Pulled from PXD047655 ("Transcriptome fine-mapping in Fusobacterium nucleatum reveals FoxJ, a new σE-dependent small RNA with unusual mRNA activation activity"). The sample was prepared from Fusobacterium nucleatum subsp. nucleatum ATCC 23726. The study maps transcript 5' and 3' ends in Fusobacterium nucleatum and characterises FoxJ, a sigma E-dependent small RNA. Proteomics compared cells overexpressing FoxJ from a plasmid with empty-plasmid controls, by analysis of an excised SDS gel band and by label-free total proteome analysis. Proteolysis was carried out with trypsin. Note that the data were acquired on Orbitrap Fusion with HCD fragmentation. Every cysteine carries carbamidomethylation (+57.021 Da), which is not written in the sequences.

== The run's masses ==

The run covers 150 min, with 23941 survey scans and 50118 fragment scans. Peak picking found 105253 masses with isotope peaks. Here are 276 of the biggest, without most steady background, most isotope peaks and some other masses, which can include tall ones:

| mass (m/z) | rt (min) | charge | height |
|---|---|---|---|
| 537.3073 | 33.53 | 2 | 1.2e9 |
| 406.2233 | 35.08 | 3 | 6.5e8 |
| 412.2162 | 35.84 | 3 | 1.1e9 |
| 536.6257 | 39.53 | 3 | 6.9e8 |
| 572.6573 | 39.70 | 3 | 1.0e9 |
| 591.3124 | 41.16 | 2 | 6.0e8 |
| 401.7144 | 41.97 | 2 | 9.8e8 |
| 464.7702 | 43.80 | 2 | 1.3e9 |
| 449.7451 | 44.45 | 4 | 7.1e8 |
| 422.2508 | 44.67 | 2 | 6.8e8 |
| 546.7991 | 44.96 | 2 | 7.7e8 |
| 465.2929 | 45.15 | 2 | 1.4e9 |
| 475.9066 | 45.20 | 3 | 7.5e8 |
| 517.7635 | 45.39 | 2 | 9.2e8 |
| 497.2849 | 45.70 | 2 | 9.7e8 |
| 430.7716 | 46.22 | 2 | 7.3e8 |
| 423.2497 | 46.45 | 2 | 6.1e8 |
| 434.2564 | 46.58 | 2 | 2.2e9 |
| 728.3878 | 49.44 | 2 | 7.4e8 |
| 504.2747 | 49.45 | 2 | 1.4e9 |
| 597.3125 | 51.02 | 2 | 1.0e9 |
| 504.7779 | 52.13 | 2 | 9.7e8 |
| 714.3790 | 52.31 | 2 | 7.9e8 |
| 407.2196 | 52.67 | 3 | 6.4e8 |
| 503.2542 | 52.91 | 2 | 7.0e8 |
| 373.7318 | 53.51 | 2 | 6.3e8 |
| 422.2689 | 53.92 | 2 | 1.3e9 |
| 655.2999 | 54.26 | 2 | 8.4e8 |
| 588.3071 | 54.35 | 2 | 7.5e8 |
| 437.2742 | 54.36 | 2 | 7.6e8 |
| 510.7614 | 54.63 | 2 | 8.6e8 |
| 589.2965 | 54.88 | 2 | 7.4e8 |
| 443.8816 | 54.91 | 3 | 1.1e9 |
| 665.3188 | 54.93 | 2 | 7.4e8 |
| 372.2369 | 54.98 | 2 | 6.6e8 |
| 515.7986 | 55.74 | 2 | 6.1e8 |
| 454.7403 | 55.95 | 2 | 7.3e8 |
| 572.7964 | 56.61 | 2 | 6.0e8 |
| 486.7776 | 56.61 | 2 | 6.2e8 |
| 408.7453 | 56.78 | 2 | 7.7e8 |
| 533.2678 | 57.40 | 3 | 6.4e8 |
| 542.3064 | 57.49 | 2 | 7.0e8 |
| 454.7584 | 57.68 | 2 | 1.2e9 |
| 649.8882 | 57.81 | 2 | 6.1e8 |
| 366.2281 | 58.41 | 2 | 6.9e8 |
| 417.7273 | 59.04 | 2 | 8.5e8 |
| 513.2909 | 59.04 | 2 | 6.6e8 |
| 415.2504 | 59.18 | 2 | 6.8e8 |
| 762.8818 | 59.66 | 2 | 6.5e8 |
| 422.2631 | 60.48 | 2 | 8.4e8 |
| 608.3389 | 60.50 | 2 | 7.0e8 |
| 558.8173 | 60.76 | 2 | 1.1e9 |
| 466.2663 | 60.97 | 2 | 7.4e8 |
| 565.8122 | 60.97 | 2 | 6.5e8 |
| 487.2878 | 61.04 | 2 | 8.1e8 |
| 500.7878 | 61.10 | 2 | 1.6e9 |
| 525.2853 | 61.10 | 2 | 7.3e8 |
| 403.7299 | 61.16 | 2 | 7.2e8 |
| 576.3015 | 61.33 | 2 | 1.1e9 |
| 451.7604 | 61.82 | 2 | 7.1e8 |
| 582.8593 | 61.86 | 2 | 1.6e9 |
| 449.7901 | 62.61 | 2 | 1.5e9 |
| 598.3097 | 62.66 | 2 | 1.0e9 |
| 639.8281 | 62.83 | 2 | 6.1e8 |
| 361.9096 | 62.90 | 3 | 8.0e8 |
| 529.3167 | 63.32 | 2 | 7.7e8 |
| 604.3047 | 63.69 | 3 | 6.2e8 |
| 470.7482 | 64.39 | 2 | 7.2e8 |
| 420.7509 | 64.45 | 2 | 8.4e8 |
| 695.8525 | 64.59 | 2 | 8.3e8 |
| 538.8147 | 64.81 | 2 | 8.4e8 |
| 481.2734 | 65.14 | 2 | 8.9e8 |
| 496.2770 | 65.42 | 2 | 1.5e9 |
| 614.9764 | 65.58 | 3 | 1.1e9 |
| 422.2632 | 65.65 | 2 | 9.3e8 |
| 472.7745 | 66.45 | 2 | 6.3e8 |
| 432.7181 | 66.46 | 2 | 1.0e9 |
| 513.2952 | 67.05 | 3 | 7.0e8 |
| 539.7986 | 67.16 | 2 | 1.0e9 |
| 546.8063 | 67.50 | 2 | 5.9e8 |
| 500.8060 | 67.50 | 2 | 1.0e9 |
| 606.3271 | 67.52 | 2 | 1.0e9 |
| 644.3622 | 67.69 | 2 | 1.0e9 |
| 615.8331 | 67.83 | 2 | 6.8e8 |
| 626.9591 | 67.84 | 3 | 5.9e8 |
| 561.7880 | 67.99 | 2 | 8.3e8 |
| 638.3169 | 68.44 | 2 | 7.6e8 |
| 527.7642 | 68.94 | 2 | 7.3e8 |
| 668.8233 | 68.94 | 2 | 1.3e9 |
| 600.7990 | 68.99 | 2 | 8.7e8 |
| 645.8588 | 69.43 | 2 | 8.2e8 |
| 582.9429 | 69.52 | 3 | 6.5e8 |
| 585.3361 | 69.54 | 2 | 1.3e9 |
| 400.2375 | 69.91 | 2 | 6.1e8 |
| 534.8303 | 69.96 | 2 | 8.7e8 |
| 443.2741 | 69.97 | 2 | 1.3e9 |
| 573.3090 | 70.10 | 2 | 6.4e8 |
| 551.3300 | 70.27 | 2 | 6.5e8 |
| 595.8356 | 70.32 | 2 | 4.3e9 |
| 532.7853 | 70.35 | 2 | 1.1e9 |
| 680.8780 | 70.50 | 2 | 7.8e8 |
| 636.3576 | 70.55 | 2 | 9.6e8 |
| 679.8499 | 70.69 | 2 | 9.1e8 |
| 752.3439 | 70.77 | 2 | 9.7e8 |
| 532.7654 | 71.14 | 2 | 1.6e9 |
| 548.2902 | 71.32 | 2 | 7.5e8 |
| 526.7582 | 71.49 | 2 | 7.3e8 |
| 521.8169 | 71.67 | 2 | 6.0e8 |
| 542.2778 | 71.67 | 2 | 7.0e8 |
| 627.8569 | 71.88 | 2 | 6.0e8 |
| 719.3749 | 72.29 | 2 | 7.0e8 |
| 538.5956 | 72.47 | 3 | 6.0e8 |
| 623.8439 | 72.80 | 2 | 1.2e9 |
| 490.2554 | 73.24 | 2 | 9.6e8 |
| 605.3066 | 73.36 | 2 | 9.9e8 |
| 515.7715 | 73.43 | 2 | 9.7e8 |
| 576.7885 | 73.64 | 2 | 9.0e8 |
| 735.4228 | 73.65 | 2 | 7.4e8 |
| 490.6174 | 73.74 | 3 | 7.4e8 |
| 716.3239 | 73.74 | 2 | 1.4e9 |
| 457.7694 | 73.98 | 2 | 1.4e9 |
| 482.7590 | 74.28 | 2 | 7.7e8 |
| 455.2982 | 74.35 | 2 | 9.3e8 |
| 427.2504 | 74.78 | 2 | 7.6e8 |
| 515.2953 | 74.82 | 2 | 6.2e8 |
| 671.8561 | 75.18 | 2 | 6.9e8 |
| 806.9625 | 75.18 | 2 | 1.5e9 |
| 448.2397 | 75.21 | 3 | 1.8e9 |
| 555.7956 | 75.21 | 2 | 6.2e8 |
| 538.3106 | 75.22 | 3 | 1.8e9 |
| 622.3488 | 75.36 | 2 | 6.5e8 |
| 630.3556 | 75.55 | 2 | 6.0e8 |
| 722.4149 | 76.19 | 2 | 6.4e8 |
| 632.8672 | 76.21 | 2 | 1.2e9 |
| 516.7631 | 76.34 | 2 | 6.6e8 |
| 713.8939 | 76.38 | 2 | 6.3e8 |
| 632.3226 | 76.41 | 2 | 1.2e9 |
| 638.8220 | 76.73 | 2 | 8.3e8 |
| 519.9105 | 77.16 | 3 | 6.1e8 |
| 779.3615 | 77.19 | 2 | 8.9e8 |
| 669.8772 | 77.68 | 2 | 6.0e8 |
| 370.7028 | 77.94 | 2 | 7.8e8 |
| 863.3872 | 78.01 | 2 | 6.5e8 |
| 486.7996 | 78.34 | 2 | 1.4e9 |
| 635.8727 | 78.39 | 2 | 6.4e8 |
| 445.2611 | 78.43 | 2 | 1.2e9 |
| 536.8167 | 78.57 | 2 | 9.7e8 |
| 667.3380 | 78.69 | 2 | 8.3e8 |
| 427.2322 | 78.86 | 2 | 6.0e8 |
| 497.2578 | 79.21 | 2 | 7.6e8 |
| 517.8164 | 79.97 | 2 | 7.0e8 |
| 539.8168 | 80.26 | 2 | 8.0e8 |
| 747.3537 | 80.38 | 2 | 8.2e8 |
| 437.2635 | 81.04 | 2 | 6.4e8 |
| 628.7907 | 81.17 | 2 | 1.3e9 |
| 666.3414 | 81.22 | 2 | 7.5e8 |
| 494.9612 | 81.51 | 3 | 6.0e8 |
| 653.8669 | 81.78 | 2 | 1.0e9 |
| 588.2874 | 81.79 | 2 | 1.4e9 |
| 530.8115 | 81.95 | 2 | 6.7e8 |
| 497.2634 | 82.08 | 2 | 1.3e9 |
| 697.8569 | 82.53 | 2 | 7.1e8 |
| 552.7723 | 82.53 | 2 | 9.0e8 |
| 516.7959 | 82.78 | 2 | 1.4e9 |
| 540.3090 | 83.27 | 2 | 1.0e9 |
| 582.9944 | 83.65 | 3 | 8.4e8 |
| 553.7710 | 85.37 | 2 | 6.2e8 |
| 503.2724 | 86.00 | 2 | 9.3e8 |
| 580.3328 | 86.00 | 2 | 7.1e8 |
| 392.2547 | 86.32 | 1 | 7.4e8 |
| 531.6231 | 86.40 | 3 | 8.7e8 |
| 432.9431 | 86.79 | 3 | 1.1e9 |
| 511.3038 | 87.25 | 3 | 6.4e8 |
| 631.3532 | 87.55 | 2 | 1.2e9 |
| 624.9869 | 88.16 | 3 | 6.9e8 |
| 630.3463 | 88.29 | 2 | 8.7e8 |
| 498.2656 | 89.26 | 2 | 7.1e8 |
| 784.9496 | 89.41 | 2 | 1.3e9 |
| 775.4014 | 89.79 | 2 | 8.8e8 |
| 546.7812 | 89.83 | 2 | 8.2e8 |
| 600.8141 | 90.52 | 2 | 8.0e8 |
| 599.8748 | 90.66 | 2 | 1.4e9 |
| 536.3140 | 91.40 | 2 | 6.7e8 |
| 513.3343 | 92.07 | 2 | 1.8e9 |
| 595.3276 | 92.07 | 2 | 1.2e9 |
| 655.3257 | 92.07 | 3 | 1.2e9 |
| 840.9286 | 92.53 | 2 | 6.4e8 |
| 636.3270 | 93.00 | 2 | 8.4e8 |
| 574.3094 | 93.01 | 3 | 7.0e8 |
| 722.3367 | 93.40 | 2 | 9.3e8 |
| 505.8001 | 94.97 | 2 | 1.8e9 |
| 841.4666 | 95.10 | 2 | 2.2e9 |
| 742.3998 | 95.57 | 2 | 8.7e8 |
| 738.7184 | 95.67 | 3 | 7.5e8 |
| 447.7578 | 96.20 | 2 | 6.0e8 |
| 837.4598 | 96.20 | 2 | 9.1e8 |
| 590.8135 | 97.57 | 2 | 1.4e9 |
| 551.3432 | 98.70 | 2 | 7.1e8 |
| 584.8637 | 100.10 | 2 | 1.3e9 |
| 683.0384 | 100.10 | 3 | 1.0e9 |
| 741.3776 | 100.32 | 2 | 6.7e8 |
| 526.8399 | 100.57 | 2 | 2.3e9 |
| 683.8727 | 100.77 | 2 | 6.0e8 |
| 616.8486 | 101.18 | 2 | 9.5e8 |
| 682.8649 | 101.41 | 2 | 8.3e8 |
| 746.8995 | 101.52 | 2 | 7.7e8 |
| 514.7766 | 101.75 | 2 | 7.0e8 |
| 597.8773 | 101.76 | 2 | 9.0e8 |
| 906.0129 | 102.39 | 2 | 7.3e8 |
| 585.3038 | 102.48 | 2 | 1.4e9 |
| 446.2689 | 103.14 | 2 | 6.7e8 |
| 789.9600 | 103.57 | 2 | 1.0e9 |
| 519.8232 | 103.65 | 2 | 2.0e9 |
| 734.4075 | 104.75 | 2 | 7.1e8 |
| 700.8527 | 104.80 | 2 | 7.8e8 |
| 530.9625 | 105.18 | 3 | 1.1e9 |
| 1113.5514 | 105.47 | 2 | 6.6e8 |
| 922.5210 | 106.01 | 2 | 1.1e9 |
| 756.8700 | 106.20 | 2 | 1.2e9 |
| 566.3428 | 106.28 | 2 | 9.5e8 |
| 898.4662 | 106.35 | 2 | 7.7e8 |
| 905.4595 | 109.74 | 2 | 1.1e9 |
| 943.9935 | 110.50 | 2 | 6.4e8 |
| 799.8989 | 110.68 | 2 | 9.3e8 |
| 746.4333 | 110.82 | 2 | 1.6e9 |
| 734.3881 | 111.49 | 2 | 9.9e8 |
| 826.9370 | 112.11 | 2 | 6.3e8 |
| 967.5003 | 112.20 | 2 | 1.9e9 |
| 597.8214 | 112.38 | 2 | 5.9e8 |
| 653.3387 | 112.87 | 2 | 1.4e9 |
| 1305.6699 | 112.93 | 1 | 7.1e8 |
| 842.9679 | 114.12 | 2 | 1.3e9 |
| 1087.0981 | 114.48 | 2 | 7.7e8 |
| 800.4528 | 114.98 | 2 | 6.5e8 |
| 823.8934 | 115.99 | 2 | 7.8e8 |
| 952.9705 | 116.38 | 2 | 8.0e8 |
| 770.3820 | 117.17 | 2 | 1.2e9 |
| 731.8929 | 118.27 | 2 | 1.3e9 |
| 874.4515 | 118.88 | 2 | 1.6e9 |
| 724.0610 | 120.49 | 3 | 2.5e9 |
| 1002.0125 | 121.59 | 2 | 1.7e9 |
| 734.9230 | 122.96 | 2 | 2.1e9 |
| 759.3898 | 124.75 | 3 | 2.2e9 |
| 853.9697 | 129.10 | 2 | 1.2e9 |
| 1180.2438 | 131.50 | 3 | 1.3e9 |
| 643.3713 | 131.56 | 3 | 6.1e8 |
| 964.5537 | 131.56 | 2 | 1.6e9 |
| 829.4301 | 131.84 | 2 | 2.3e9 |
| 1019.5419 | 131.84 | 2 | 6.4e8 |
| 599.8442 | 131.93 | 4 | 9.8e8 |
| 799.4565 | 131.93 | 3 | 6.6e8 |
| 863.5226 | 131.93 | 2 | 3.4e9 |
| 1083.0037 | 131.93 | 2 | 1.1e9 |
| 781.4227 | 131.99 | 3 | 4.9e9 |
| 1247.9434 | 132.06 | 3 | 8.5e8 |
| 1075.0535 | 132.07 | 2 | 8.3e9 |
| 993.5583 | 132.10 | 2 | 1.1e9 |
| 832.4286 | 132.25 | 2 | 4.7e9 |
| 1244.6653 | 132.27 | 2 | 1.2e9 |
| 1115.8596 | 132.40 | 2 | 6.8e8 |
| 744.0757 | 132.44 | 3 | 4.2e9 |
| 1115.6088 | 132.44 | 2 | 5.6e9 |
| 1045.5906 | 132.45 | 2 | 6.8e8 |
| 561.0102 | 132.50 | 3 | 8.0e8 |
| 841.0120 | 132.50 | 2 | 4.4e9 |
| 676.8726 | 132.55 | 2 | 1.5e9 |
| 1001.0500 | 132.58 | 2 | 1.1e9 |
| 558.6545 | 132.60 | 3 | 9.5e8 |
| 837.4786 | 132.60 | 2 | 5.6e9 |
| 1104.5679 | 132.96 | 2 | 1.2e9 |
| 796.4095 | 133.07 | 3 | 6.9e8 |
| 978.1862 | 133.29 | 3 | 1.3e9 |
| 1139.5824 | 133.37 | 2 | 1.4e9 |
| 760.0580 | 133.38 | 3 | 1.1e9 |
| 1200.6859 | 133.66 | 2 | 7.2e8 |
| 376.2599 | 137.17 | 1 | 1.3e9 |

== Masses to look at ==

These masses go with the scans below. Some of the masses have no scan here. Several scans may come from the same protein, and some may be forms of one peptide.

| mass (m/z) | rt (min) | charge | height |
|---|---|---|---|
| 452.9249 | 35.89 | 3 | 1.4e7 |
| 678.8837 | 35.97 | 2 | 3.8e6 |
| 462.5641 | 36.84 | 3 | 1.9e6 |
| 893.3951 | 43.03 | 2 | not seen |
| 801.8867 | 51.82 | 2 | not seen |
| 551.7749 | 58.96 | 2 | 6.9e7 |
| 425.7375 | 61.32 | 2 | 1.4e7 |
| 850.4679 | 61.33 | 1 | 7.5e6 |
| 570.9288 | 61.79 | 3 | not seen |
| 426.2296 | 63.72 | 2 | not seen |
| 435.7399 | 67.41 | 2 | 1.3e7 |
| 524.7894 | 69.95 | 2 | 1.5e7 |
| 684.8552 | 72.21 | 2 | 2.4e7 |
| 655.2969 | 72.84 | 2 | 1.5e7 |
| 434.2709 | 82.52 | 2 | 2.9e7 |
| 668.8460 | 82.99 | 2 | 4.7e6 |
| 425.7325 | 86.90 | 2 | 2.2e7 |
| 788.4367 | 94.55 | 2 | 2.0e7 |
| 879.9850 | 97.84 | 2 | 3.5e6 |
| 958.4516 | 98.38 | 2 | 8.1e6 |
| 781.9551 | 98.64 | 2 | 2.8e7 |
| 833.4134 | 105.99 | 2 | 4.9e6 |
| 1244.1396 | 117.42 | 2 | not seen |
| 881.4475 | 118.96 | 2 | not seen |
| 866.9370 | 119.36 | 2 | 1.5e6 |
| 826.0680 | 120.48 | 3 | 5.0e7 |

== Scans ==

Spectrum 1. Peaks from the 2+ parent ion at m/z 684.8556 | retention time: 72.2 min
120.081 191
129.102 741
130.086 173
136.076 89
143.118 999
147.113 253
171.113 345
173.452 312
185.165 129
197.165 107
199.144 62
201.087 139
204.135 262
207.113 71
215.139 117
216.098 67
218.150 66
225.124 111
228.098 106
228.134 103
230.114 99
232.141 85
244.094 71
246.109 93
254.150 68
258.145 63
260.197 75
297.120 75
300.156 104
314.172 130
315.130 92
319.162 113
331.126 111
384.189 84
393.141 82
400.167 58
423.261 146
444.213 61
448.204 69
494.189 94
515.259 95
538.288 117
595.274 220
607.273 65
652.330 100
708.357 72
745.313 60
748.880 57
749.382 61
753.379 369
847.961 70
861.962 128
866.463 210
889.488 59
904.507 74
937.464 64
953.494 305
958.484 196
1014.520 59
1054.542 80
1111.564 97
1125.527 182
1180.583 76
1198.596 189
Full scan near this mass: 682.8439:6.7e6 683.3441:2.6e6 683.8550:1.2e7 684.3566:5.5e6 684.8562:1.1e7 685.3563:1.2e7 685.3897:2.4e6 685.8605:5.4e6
Annotation:
129.102: y1-H2O
130.086: y1-NH3
136.076: imm. Y
143.118: a2
147.113: y1
171.113: b2
228.098: internal-SGT-H2O
246.109: internal-SGT
258.145: b3
260.197: y2
331.126: internal-TND
393.141: internal-NDY
423.261: y3
494.189: internal-TNDY
538.288: y4
652.330: y5
753.379: y6
866.463: y7
953.494: y8
1054.542: y9
1111.564: y10
1180.583: y11-H2O
1198.596: y11
Sequence: GISGTSLTNDYIK [very high, 99%]

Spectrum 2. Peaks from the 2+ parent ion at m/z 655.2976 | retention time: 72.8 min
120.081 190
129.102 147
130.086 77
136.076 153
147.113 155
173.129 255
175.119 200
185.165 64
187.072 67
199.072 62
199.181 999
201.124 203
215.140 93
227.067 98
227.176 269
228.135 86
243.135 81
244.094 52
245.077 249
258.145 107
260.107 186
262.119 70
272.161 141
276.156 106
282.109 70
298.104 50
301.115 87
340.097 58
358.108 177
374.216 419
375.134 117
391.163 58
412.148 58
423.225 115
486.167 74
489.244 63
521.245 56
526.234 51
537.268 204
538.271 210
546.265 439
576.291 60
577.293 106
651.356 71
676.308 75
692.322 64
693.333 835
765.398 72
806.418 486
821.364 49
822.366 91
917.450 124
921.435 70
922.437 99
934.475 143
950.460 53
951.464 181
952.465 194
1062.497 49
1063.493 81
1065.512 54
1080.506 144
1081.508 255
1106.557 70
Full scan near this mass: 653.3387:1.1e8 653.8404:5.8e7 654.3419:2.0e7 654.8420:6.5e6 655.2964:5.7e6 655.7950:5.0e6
Annotation:
120.081: imm. F
175.119: y1
227.067: b2-H2O
244.094: internal-GDA
245.077: b2
358.108: b3-H2O
374.216: y3
375.134: internal-DMQ
391.163: internal-FGDA
486.167: b4-H2O
489.244: y4
546.265: y5
676.308: y6-NH3
693.333: y6
806.418: y7
917.450: y8-NH3
934.475: y8
1065.512: y9
Sequence: EDMQLFGDAQR [very high, 99%]

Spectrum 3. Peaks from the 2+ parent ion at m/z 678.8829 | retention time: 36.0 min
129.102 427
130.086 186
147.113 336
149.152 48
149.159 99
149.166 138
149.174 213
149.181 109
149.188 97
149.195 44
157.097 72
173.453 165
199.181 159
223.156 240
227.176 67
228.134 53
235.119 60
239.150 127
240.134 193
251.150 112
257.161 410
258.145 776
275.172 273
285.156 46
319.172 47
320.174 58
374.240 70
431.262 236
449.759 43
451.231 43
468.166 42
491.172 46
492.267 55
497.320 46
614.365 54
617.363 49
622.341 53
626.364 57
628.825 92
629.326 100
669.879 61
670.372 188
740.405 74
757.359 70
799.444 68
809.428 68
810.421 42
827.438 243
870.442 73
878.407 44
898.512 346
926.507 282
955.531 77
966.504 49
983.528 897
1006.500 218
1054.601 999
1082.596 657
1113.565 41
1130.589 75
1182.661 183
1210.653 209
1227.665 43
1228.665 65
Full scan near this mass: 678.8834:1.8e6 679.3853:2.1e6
Annotation:
129.102: y1-H2O
130.086: y1-NH3
147.113: y1
157.097: internal-VG
199.181: a2
227.176: b2
228.134: internal-IN
257.161: y2-H2O
258.145: y2-NH3
275.172: y2
285.156: internal-GVQ
374.240: y3
431.262: y4
492.267: b9²⁺
497.320: b4
617.363: y6
622.341: y11²⁺
626.364: b5
669.879: parent-H2O²⁺
670.372: parent-NH3²⁺
740.405: b6
799.444: a7
809.428: b7-H2O
827.438: b7
898.512: a8
926.507: b8
955.531: a9
966.504: b9-NH3
983.528: b9
1054.601: a10
1082.596: b10
1113.565: y10-NH3
1130.589: y10
1182.661: a11
1210.653: b11
Sequence: IINRENSVGVQK [very high, 99%]

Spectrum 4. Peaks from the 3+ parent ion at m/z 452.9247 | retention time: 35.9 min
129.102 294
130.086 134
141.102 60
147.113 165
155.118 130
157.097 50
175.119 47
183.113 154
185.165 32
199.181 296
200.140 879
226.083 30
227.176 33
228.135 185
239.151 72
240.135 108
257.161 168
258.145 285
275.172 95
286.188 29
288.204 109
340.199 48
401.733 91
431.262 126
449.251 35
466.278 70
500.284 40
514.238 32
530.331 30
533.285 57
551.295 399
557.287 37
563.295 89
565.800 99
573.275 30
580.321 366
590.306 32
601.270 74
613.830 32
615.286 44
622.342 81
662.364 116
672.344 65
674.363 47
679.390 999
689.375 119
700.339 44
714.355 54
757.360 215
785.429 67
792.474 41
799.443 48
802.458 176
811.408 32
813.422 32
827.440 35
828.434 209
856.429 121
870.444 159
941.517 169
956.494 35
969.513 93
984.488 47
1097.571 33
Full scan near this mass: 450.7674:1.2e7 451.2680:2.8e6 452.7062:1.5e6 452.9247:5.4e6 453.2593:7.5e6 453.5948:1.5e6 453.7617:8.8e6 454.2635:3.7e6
The same neutral mass as scan 3, at another charge and at about the same time. Shared peaks include that scan's b2, b7, y1, y2, y4 and y11²⁺.
Annotation:
129.102: y1-H2O
130.086: y1-NH3
147.113: y1
199.181: a2
227.176: b2
257.161: y2-H2O
258.145: y2-NH3
275.172: y2
431.262: y4
530.331: y5
533.285: b10-NH3²⁺
557.287: y10-NH3²⁺
565.800: y10²⁺
613.830: y11-NH3²⁺
622.342: y11²⁺
799.443: a7
827.440: b7
Sequence: IINRENSVGVQK [very high, 99%]
Probably co-isolated: NIVNYRK (2+), giving b2 228.135, y3 466.278, y4 580.321, y5 679.390, y6 792.474

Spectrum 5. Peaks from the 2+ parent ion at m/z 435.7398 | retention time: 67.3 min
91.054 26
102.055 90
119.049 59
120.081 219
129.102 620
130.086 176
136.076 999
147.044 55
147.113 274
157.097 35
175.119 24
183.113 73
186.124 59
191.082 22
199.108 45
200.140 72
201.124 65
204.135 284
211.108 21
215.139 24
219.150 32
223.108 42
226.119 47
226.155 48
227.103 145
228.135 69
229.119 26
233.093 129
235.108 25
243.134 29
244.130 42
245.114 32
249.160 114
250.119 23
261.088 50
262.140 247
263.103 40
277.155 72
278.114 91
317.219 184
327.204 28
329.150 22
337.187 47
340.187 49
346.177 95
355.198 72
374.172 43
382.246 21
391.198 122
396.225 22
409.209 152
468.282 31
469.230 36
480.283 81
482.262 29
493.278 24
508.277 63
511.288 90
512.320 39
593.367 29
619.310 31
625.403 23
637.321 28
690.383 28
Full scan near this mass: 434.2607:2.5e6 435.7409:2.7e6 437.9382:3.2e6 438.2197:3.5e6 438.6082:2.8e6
Annotation:
129.102: y1-H2O
130.086: y1-NH3
136.076: imm. Y
147.113: y1
186.124: y2-H2O
200.140: internal-NL-CO
204.135: y2
228.135: internal-NL
249.160: internal-LY-CO
250.119: a2
261.088: b2-NH3
277.155: internal-LY
278.114: b2
317.219: y3
374.172: b3-NH3
391.198: b3
480.283: y4
593.367: y5
690.383: y6-NH3
Sequence: YNLYLGK [very high, 99%]

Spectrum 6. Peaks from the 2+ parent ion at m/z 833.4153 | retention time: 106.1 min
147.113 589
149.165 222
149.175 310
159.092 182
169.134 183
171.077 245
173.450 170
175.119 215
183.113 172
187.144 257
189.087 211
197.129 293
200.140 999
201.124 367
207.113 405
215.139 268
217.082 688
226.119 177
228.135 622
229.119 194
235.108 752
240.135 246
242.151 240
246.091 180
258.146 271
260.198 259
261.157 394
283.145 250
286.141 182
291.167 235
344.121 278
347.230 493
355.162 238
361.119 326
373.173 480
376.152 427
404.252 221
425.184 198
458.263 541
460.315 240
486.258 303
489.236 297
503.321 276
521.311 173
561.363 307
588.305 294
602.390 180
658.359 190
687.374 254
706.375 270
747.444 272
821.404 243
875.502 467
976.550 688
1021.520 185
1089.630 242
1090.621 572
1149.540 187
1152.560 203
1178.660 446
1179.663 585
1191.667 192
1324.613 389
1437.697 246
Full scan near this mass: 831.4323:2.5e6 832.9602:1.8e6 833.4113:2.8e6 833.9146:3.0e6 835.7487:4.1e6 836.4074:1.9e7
Annotation:
147.113: y1
159.092: imm. W
189.087: a2
217.082: b2
260.198: y2
347.230: y3
361.119: internal-DMN
460.315: y4
561.363: y5
747.444: y6
875.502: y8
976.550: y9
1089.630: y10
Sequence: TDMNDLTGAWTLSIK [very high, 99%]
Probably co-isolated: KEDIPVLANYFLNK (2+), giving b2 258.146, y2 261.157, b3 373.173, b4 486.258, y4 521.311, y10 1178.660

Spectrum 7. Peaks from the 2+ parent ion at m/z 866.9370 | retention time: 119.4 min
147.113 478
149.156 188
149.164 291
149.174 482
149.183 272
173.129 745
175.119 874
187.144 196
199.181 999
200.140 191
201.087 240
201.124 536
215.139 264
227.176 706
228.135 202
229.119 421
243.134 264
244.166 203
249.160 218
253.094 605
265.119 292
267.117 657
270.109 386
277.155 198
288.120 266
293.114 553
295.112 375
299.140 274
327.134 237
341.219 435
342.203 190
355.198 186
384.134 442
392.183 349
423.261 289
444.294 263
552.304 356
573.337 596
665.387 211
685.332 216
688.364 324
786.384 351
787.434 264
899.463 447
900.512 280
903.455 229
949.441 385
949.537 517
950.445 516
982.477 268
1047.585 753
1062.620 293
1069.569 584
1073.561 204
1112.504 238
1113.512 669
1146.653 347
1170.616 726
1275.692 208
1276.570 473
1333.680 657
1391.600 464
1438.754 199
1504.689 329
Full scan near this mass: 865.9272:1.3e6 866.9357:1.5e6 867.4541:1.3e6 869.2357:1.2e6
Annotation:
175.119: y1
267.117: a2
295.112: b2
392.183: internal-YEV
444.294: y4
573.337: y5
688.364: y6
787.434: y7
900.512: y8
1047.585: y9
1146.653: y10
1275.692: y11
1438.754: y12
Sequence: MYYEVFLVDEGVLR [very high, 99%]

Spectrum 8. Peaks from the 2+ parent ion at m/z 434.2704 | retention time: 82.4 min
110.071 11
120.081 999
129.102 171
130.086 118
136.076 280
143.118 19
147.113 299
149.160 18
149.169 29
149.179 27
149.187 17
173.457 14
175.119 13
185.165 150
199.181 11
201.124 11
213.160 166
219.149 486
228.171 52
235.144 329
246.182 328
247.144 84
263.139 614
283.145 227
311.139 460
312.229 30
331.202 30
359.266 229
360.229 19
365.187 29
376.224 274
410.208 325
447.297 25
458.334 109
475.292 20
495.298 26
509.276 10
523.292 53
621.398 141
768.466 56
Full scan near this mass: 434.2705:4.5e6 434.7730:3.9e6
Annotation:
120.081: imm. F
129.102: y1-H2O
130.086: y1-NH3
136.076: imm. Y
147.113: y1
185.165: internal-VL-CO
213.160: internal-VL
219.149: a2
228.171: y2-H2O
235.144: internal-YV-CO
246.182: y2
247.144: b2
263.139: internal-YV
283.145: internal-FY-CO
311.139: internal-FY
312.229: internal-VLV
359.266: y3
376.224: y6-NH3²⁺
410.208: b3
458.334: y4
475.292: internal-YVLV
509.276: b4
523.292: internal-FYVL
621.398: y5
768.466: y6
Sequence: VFYVLVK [very high, 99%]

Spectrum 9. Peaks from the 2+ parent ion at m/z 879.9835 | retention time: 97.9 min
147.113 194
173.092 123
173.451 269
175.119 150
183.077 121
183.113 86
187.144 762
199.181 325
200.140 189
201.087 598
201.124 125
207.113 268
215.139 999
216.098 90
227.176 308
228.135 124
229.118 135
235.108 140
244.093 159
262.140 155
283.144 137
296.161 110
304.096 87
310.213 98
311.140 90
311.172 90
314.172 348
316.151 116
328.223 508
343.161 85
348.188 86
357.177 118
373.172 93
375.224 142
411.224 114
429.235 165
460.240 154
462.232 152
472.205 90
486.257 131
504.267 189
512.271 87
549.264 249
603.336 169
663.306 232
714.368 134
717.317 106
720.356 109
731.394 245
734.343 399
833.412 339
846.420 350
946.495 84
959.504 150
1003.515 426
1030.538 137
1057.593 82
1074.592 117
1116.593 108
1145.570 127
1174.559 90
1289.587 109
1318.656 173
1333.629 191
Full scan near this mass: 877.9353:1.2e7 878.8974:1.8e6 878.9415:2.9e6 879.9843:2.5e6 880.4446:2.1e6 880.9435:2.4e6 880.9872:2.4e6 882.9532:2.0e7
Annotation:
147.113: y1
187.144: a2
215.139: b2
310.213: b3-H2O
316.151: internal-LSD
328.223: b3
348.188: y3
373.172: internal-SDIG
429.235: internal-ILSD
462.232: y4
549.264: y5
663.306: y6
717.317: y7-NH3
734.343: y7
833.412: y8
946.495: y9
1003.515: y10
1116.593: y11
1318.656: y13
Sequence: TIILSDIGIVANSNNSK [very high, 99%]

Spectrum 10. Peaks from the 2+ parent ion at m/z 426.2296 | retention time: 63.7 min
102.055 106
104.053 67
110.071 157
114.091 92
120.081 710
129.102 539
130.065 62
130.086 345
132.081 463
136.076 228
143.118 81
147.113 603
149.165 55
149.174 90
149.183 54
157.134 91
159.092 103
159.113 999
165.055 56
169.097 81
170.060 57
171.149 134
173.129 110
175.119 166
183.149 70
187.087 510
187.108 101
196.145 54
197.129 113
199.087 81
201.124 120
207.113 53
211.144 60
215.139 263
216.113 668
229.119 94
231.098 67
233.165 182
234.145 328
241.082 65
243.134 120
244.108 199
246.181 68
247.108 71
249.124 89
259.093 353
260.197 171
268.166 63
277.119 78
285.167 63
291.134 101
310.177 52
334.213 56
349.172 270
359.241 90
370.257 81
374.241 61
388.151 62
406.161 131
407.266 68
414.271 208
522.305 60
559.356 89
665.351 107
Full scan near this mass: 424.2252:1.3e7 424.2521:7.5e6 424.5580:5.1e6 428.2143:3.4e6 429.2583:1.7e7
Annotation:
102.055: imm. E
120.081: imm. F
129.102: y1-H2O
130.086: y1-NH3
147.113: y1
215.139: a2
234.145: y2
243.134: b2
349.172: y3
Sequence: LEFIN(deam)SK [moderate, 65%]

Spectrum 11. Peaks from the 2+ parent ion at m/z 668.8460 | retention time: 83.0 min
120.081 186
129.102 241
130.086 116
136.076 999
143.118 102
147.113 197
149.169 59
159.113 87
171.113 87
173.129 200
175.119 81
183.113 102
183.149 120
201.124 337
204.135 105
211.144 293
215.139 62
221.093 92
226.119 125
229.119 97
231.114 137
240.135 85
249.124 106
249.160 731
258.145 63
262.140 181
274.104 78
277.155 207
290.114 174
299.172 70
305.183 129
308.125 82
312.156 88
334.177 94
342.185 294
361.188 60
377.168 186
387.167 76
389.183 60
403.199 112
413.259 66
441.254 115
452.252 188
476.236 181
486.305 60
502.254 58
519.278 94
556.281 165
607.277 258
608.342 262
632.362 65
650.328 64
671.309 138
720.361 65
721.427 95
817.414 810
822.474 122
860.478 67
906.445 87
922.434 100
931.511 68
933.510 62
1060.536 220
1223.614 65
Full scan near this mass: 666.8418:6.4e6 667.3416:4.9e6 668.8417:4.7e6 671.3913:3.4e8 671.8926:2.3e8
Annotation:
129.102: y1-H2O
130.086: y1-NH3
136.076: imm. Y
147.113: y1
183.149: internal-PL-CO
211.144: internal-PL
221.093: internal-YG
249.160: a2
262.140: y2
277.155: b2
290.114: internal-YGS-H2O
308.125: internal-YGS
334.177: b3
342.185: internal-PLM
377.168: y3
403.199: b4-H2O
441.254: internal-VPLM
476.236: y4
556.281: internal-PLMVD
607.277: y5
671.309: internal-PLMVDD
720.361: y6
817.414: y7
1060.536: y10
Sequence: LYGSVPLMVDDK [very high, 99%]

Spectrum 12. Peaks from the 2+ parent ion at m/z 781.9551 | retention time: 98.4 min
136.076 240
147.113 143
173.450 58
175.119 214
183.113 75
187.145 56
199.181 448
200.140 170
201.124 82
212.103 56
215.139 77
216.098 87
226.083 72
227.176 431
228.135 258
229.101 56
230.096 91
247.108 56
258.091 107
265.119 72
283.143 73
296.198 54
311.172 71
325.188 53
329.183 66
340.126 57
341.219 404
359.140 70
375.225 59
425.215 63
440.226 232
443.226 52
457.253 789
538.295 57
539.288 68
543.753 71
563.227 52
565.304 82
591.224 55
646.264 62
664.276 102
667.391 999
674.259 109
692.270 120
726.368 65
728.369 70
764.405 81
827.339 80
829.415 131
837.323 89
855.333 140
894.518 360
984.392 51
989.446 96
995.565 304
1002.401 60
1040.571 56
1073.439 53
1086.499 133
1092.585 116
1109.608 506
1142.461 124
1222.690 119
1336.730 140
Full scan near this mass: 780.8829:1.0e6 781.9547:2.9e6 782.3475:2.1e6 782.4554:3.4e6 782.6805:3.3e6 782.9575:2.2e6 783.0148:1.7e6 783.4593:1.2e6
Annotation:
175.119: y1
187.145: internal-TL-CO
199.181: a2
200.140: internal-LN-CO
212.103: internal-NP
215.139: internal-TL
216.098: internal-NT
227.176: b2
228.135: internal-LN
283.143: internal-PNA
311.172: internal-LNT-H2O
325.188: internal-LNP
329.183: internal-LNT
341.219: b3
440.226: y4-NH3
443.226: internal-NLNT
457.253: y4
667.391: y6
764.405: y7-NH3
894.518: y8
995.565: y9
1092.585: y10-NH3
1109.608: y10
1222.690: y11
1336.730: y12
Sequence: LLNLNTLNPIPNAR [very high, 99%]

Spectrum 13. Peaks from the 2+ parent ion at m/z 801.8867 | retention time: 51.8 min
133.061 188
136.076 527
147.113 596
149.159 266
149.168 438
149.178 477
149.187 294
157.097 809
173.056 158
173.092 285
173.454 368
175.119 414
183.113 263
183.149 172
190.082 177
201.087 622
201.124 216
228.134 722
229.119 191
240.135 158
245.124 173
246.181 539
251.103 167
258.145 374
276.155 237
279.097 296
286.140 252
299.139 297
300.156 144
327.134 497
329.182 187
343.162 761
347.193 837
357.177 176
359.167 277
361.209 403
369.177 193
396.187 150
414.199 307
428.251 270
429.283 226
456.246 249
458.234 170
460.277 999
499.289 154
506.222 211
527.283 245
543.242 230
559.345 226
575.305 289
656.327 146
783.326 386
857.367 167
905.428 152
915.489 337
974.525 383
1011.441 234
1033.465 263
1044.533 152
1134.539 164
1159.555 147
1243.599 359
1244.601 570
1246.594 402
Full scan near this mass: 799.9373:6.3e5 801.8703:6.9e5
Annotation:
147.113: y1
157.097: b2
228.134: b3
246.181: y2
300.156: internal-VAE
329.182: a4
357.177: b4
361.209: y3
460.277: y4
559.345: y5
915.489: y9
1044.533: y10
1159.555: y11
1246.594: y12
Sequence: GVAESDENGNAVVDVK [very high, 99%]

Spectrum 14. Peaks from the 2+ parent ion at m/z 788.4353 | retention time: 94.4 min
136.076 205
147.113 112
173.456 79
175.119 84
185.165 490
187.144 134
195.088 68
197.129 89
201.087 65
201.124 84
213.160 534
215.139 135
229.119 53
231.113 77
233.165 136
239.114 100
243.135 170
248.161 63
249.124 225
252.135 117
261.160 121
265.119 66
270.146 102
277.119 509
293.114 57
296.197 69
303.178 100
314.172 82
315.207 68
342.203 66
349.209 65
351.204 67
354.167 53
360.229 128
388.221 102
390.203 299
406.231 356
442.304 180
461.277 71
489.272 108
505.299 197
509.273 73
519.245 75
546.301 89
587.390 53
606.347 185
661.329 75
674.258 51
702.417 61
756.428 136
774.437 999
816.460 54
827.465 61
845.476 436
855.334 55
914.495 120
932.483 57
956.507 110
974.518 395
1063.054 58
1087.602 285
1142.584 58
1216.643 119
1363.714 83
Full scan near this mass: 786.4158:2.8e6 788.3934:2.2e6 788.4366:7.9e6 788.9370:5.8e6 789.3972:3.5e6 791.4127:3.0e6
Annotation:
147.113: y1
185.165: a2
201.087: internal-EA
201.124: internal-TV
213.160: b2
215.139: internal-EL-CO
233.165: internal-LF-CO
243.135: internal-EL
248.161: y2
249.124: internal-FE-CO
252.135: internal-PAT-H2O
261.160: internal-LF
270.146: internal-PAT
277.119: internal-FE
314.172: internal-LEA
349.209: y3
360.229: b3
388.221: y4-H2O
390.203: internal-LFE
406.231: y4
461.277: a4
489.272: b4
505.299: y5
519.245: internal-FELE
606.347: y6
756.428: y8-H2O
774.437: y8
827.465: y9-H2O
845.476: y9
956.507: y10-H2O
974.518: y10
1087.602: y11
1216.643: y12
1363.714: y13
Sequence: VLFELEAPATVGTTK [very high, 99%]

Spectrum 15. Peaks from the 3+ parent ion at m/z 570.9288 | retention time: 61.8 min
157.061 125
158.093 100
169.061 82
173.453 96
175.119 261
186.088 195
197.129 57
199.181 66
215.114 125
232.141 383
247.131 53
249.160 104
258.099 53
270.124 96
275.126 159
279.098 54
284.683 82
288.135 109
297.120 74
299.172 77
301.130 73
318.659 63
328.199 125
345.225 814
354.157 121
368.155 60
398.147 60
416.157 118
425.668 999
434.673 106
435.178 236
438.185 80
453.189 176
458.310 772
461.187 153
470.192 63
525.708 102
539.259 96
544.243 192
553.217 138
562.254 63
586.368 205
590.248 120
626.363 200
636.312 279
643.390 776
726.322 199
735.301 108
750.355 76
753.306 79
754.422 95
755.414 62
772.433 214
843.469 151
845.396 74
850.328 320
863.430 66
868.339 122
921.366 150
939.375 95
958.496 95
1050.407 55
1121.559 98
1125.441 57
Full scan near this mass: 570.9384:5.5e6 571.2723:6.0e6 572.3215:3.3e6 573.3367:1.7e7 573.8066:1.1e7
Annotation:
158.093: y1-NH3
175.119: y1
318.659: y5²⁺
539.259: y4
636.312: y5
726.322: b5
750.355: y6
Sequence: YREYNFSNPSNYR isolated at M+1 [high, 85%]

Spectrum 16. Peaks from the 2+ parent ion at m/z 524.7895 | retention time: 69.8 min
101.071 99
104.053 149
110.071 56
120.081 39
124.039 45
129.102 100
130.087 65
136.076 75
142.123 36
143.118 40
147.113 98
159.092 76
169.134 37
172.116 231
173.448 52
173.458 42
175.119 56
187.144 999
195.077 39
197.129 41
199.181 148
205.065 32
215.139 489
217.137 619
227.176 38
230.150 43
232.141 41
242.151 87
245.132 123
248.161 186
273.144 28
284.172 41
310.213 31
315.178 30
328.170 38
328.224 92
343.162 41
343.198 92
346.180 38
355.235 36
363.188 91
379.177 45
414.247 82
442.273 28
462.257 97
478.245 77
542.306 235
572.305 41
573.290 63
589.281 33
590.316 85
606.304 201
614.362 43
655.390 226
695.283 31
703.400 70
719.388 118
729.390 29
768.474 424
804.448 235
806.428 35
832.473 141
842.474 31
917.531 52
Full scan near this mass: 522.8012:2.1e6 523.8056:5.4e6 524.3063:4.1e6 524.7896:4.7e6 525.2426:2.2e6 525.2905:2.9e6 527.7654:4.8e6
Annotation:
101.071: imm. Q
104.053: imm. M
129.102: y1-H2O
130.087: y1-NH3
147.113: y1
217.137: a2
230.150: y2-H2O
245.132: b2
248.161: y2
328.170: b3-H2O
343.162: internal-QVD
343.198: y6-H2O²⁺
346.180: b3
363.188: y3
462.257: y4
572.305: y5-H2O
573.290: y5-NH3
590.316: y5
703.400: y6
804.448: y7
917.531: y8
Sequence: MLTLQVDTK [very high, 99%]
Probably co-isolated: TILIQVM(ox)GR (2+), giving y1 175.119, b2 215.139, y2 232.141, b3 328.224, y3 379.177, y4 478.245, y5 606.304, y6 719.388, y7 832.473

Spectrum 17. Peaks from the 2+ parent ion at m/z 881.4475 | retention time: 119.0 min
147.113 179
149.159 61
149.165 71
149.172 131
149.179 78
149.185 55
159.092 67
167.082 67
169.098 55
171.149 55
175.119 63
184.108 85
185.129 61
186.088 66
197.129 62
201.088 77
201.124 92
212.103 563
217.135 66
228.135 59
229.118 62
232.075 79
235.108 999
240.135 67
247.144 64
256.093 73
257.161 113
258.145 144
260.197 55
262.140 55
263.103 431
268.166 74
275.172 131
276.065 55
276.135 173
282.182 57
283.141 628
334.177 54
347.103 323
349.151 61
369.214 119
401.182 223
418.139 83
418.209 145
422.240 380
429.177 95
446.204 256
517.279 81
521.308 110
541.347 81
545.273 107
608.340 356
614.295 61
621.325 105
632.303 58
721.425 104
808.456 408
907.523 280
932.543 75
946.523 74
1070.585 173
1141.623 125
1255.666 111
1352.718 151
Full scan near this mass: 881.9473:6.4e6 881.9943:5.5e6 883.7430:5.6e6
Annotation:
147.113: y1
184.108: internal-PN-CO
186.088: internal-NA
201.124: internal-SI
212.103: internal-PN
235.108: a2
247.144: internal-VF
257.161: y2-H2O
258.145: y2-NH3
263.103: b2
275.172: y2
276.135: internal-FQ
283.141: internal-PNA
334.177: internal-AYV
349.151: internal-NAY
422.240: y3
446.204: internal-PNAY
521.308: y4
545.273: internal-PNAYV
608.340: y5
632.303: internal-PNAYVS
721.425: y6
808.456: y7
907.523: y8
1070.585: y9
1141.623: y10
1255.666: y11
1352.718: y12
Sequence: DFFPNAYVSISVFQK [very high, 99%]

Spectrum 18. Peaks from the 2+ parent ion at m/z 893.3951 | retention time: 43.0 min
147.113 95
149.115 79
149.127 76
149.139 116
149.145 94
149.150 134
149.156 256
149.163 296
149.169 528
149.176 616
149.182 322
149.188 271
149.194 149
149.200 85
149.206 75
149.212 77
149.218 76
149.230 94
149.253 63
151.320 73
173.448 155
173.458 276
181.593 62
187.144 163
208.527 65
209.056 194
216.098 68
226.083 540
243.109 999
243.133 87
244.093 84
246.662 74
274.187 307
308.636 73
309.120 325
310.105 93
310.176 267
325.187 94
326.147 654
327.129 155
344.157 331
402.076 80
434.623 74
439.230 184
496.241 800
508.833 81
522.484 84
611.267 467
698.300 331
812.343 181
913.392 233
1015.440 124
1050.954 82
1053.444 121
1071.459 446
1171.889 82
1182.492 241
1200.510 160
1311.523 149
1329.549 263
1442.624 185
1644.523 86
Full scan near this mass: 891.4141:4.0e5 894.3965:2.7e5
Annotation:
147.113: y1
216.098: internal-TN
226.083: b2-NH3
243.109: b2
243.133: internal-LE
310.176: y2
326.147: b3-H2O
327.129: b3-NH3
344.157: b3
439.230: b4-H2O
496.241: y4
611.267: y5
698.300: y6
812.343: y7
913.392: y8
1053.444: y10-H2O
1071.459: y10
1182.492: y11-H2O
1200.510: y11
1311.523: y12-H2O
1329.549: y12
1442.624: y13
Sequence: NQTLEEGTTNSN(deam)GEYK [very high, 99%]

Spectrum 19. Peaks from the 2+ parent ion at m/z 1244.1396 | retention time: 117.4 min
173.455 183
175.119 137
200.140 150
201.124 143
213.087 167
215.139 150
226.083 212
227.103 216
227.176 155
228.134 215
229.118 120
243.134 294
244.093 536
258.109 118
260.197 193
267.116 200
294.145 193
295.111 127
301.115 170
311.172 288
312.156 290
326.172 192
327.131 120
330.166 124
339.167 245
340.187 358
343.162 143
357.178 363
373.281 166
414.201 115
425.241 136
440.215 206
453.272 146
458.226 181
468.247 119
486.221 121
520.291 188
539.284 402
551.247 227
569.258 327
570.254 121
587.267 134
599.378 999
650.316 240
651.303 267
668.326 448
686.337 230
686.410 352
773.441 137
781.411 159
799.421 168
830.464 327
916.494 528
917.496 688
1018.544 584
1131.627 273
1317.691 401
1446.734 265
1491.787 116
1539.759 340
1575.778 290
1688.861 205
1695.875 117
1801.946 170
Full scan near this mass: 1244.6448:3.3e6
Annotation:
200.140: internal-NI-CO
201.124: internal-TV
215.139: internal-IT
226.083: b2-H2O
227.103: internal-PE
227.176: internal-LL
228.134: internal-NI
243.134: internal-IE
244.093: b2
260.197: y2
312.156: internal-ETV-H2O
330.166: internal-ETV
339.167: b3-H2O
340.187: internal-PEL
357.178: b3
373.281: y3
453.272: internal-PELL
458.226: a4
486.221: b4
569.258: b5-H2O
587.267: b5
599.378: y5
668.326: b6-H2O
686.337: b6
686.410: y6
773.441: y7
781.411: b7-H2O
799.421: b7
830.464: y8
917.496: y9
1018.544: y10
1131.627: y11
1317.691: y13
1446.734: y14
1575.778: y15
1688.861: y16
1801.946: y17
Sequence: ENIETVLLEEGEITSGSSPELLK [very high, 99%]

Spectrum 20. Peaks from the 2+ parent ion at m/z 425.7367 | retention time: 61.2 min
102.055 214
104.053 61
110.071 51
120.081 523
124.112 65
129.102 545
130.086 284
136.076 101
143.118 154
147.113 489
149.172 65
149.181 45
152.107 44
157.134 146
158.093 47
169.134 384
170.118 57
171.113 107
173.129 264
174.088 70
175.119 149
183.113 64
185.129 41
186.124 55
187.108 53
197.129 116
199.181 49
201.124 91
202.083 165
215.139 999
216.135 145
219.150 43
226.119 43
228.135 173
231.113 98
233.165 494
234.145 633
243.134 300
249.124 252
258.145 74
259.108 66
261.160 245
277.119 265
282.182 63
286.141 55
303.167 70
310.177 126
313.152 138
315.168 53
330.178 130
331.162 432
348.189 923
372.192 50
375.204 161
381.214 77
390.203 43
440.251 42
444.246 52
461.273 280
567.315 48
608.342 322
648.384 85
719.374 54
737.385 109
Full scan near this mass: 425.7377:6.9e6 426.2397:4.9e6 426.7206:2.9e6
Annotation:
102.055: imm. E
120.081: imm. F
129.102: y1-H2O
130.086: y1-NH3
147.113: y1
174.088: internal-NS-CO
202.083: internal-NS
215.139: a2
216.135: y2-H2O
228.135: internal-IN
233.165: internal-FI-CO
234.145: y2
243.134: b2
249.124: internal-EF-CO
259.108: internal-EF-H2O
261.160: internal-FI
277.119: internal-EF
315.168: internal-INS
330.178: y3-H2O
331.162: y3-NH3
348.189: y3
372.192: b3-H2O
375.204: internal-FIN
390.203: b3
444.246: y4-NH3
461.273: y4
608.342: y5
719.374: y6-H2O
737.385: y6
Sequence: LEFINSK [very high, 99%]

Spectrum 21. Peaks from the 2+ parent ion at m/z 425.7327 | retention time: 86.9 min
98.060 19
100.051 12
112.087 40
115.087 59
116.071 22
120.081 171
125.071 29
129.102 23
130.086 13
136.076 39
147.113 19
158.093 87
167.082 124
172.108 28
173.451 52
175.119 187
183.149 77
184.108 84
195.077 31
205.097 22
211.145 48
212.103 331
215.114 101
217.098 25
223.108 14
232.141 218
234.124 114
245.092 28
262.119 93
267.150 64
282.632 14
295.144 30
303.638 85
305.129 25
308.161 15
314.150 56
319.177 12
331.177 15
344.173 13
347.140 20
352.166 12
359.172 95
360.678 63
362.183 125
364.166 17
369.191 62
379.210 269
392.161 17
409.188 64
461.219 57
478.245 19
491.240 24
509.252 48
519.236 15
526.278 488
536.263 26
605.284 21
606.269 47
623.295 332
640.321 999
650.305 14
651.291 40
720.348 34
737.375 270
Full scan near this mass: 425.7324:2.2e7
Annotation:
112.087: imm. R-NH3
120.081: imm. F
158.093: y1-NH3
175.119: y1
183.149: a2
184.108: internal-PN-CO
205.097: internal-FG
211.145: b2
212.103: internal-PN
215.114: y2-NH3
232.141: y2
234.124: internal-NF-CO
262.119: internal-NF
267.150: internal-FF-CO
295.144: internal-FF
308.161: b3-NH3
352.166: internal-FFG
359.172: internal-PNF
360.678: y6-NH3²⁺
362.183: y3-NH3
369.191: y6²⁺
379.210: y3
409.188: internal-NFF
509.252: y4-NH3
526.278: y4
623.295: y5-NH3
640.321: y5
720.348: y6-NH3
737.375: y6
Sequence: LPNFFGR [very high, 99%]

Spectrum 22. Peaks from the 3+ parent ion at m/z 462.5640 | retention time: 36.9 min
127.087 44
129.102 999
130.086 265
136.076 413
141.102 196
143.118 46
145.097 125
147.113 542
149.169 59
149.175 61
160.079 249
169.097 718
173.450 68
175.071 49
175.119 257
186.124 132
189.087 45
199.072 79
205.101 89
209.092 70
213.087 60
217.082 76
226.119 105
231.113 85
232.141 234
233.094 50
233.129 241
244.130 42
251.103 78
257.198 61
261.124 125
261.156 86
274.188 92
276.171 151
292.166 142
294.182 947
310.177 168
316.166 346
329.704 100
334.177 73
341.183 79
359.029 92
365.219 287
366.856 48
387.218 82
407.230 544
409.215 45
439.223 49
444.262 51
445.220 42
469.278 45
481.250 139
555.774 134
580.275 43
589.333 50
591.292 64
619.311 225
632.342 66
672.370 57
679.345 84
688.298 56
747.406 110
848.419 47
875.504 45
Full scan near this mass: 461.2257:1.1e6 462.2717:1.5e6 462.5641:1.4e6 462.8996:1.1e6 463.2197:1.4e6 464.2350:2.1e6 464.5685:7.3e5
Annotation:
129.102: y1-H2O
130.086: y1-NH3
136.076: imm. Y
147.113: y1
205.101: a2
233.094: b2
292.166: y2-H2O
310.177: y2
341.183: internal-KPD
407.230: y3
469.278: internal-KKPD
619.311: y5
747.406: y6
875.504: y7
Sequence: MTDYKKPDPYK [very high, 99%]

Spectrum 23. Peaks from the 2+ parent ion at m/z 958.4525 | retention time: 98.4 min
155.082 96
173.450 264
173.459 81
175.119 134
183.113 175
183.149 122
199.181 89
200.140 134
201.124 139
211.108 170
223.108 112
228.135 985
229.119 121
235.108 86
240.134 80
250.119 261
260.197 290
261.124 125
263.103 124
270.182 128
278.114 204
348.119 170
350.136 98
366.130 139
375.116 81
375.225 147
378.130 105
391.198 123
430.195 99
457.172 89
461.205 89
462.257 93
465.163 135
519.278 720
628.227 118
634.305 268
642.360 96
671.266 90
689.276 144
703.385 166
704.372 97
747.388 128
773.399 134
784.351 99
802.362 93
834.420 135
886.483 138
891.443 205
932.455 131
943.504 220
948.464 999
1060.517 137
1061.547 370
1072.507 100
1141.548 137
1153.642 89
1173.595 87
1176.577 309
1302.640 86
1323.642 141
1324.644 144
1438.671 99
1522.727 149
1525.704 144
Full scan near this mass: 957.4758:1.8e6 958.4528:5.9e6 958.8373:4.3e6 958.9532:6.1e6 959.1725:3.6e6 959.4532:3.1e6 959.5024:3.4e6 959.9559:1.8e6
Annotation:
183.113: internal-SL-H2O
200.140: a2
201.124: internal-SL
211.108: b2-NH3
228.135: b2
229.119: internal-DI
235.108: internal-DF-CO
250.119: internal-NY-CO
260.197: y2
263.103: internal-DF
278.114: internal-NY
348.119: internal-YSD-H2O
350.136: internal-SDF
366.130: internal-YSD
375.116: internal-DGSD
375.225: y3
378.130: internal-DFD
391.198: b3
461.205: b4-NH3
462.257: y4
465.163: internal-SDFD
519.278: y5
634.305: y6
747.388: y7
834.420: y8
891.443: y9
948.464: y10
1061.547: y11
1176.577: y12
1323.642: y13
1324.644: y13 M+1
1438.671: y14
1525.704: y15
Sequence: INYSDFDIGGSLDGSDLK [very high, 99%]

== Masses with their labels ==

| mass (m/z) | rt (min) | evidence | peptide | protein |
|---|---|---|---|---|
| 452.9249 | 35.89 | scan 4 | IINRENSVGVQK | Alpha-2-macroglobulin family protein (D5RAI8) |
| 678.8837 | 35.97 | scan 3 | IINRENSVGVQK | Alpha-2-macroglobulin family protein (D5RAI8) |
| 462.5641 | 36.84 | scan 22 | MTDYKKPDPYK | Alpha-2-macroglobulin family protein (D5RAI8) |
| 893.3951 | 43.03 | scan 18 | NQTLEEGTTNSN(deam)GEYK | Alpha-2-macroglobulin family protein (D5RAI8) |
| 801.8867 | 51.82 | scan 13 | GVAESDENGNAVVDVK | Alpha-2-macroglobulin family protein (D5RAI8) |
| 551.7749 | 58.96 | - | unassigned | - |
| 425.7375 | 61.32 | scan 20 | LEFINSK | Alpha-2-macroglobulin family protein (D5RAI8) |
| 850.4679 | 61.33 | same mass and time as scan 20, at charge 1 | LEFINSK | Alpha-2-macroglobulin family protein (D5RAI8) |
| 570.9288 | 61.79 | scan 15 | YREYNFSNPSNYR isolated at M+1 | Alpha-2-macroglobulin family protein (D5RAI8) |
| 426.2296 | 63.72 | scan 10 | LEFIN(deam)SK (uncertain) | Alpha-2-macroglobulin family protein (D5RAI8), if the peptide is right |
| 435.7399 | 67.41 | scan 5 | YNLYLGK | Alpha-2-macroglobulin family protein (D5RAI8) |
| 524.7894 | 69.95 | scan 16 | MLTLQVDTK | Alpha-2-macroglobulin family protein (D5RAI8) |
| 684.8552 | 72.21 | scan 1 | GISGTSLTNDYIK | Alpha-2-macroglobulin family protein (D5RAI8) |
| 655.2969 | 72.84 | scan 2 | EDMQLFGDAQR | Alpha-2-macroglobulin family protein (D5RAI8) |
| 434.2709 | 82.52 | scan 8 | VFYVLVK | Alpha-2-macroglobulin family protein (D5RAI8) |
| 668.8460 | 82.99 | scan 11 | LYGSVPLMVDDK | Alpha-2-macroglobulin family protein (D5RAI8) |
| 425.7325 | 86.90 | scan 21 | LPNFFGR | Alpha-2-macroglobulin family protein (D5RAI8) |
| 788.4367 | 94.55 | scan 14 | VLFELEAPATVGTTK | Alpha-2-macroglobulin family protein (D5RAI8) |
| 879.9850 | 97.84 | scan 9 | TIILSDIGIVANSNNSK | Alpha-2-macroglobulin family protein (D5RAI8) |
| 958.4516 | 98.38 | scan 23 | INYSDFDIGGSLDGSDLK | Alpha-2-macroglobulin family protein (D5RAI8) |
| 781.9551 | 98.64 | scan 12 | LLNLNTLNPIPNAR | Alpha-2-macroglobulin family protein (D5RAI8) |
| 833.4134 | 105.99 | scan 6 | TDMNDLTGAWTLSIK | Alpha-2-macroglobulin family protein (D5RAI8) |
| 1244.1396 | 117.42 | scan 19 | ENIETVLLEEGEITSGSSPELLK | Alpha-2-macroglobulin family protein (D5RAI8) |
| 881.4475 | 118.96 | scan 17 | DFFPNAYVSISVFQK | Alpha-2-macroglobulin family protein (D5RAI8) |
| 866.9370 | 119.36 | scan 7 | MYYEVFLVDEGVLR | Alpha-2-macroglobulin family protein (D5RAI8) |
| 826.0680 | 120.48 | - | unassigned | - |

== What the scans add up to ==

- Scans 1, 2, 3, 4, 5, 6, 7, 8, 9, 11, 12, 13, 14, 15, 16, 17, 18, 19, 20, 21, 22 and 23: 21 peptides of Alpha-2-macroglobulin family protein (HMPREF0397_0223, D5RAI8). These scans cover residues 119-138, 278-294, 299-335, 343-349, 364-381, 447-461, 537-549, 606-617, 671-693, 794-808, 820-831, 834-842, 863-887, 943-953, 962-984 and 1067-1081 of its 1618 residues. Scan 10 may belong here too.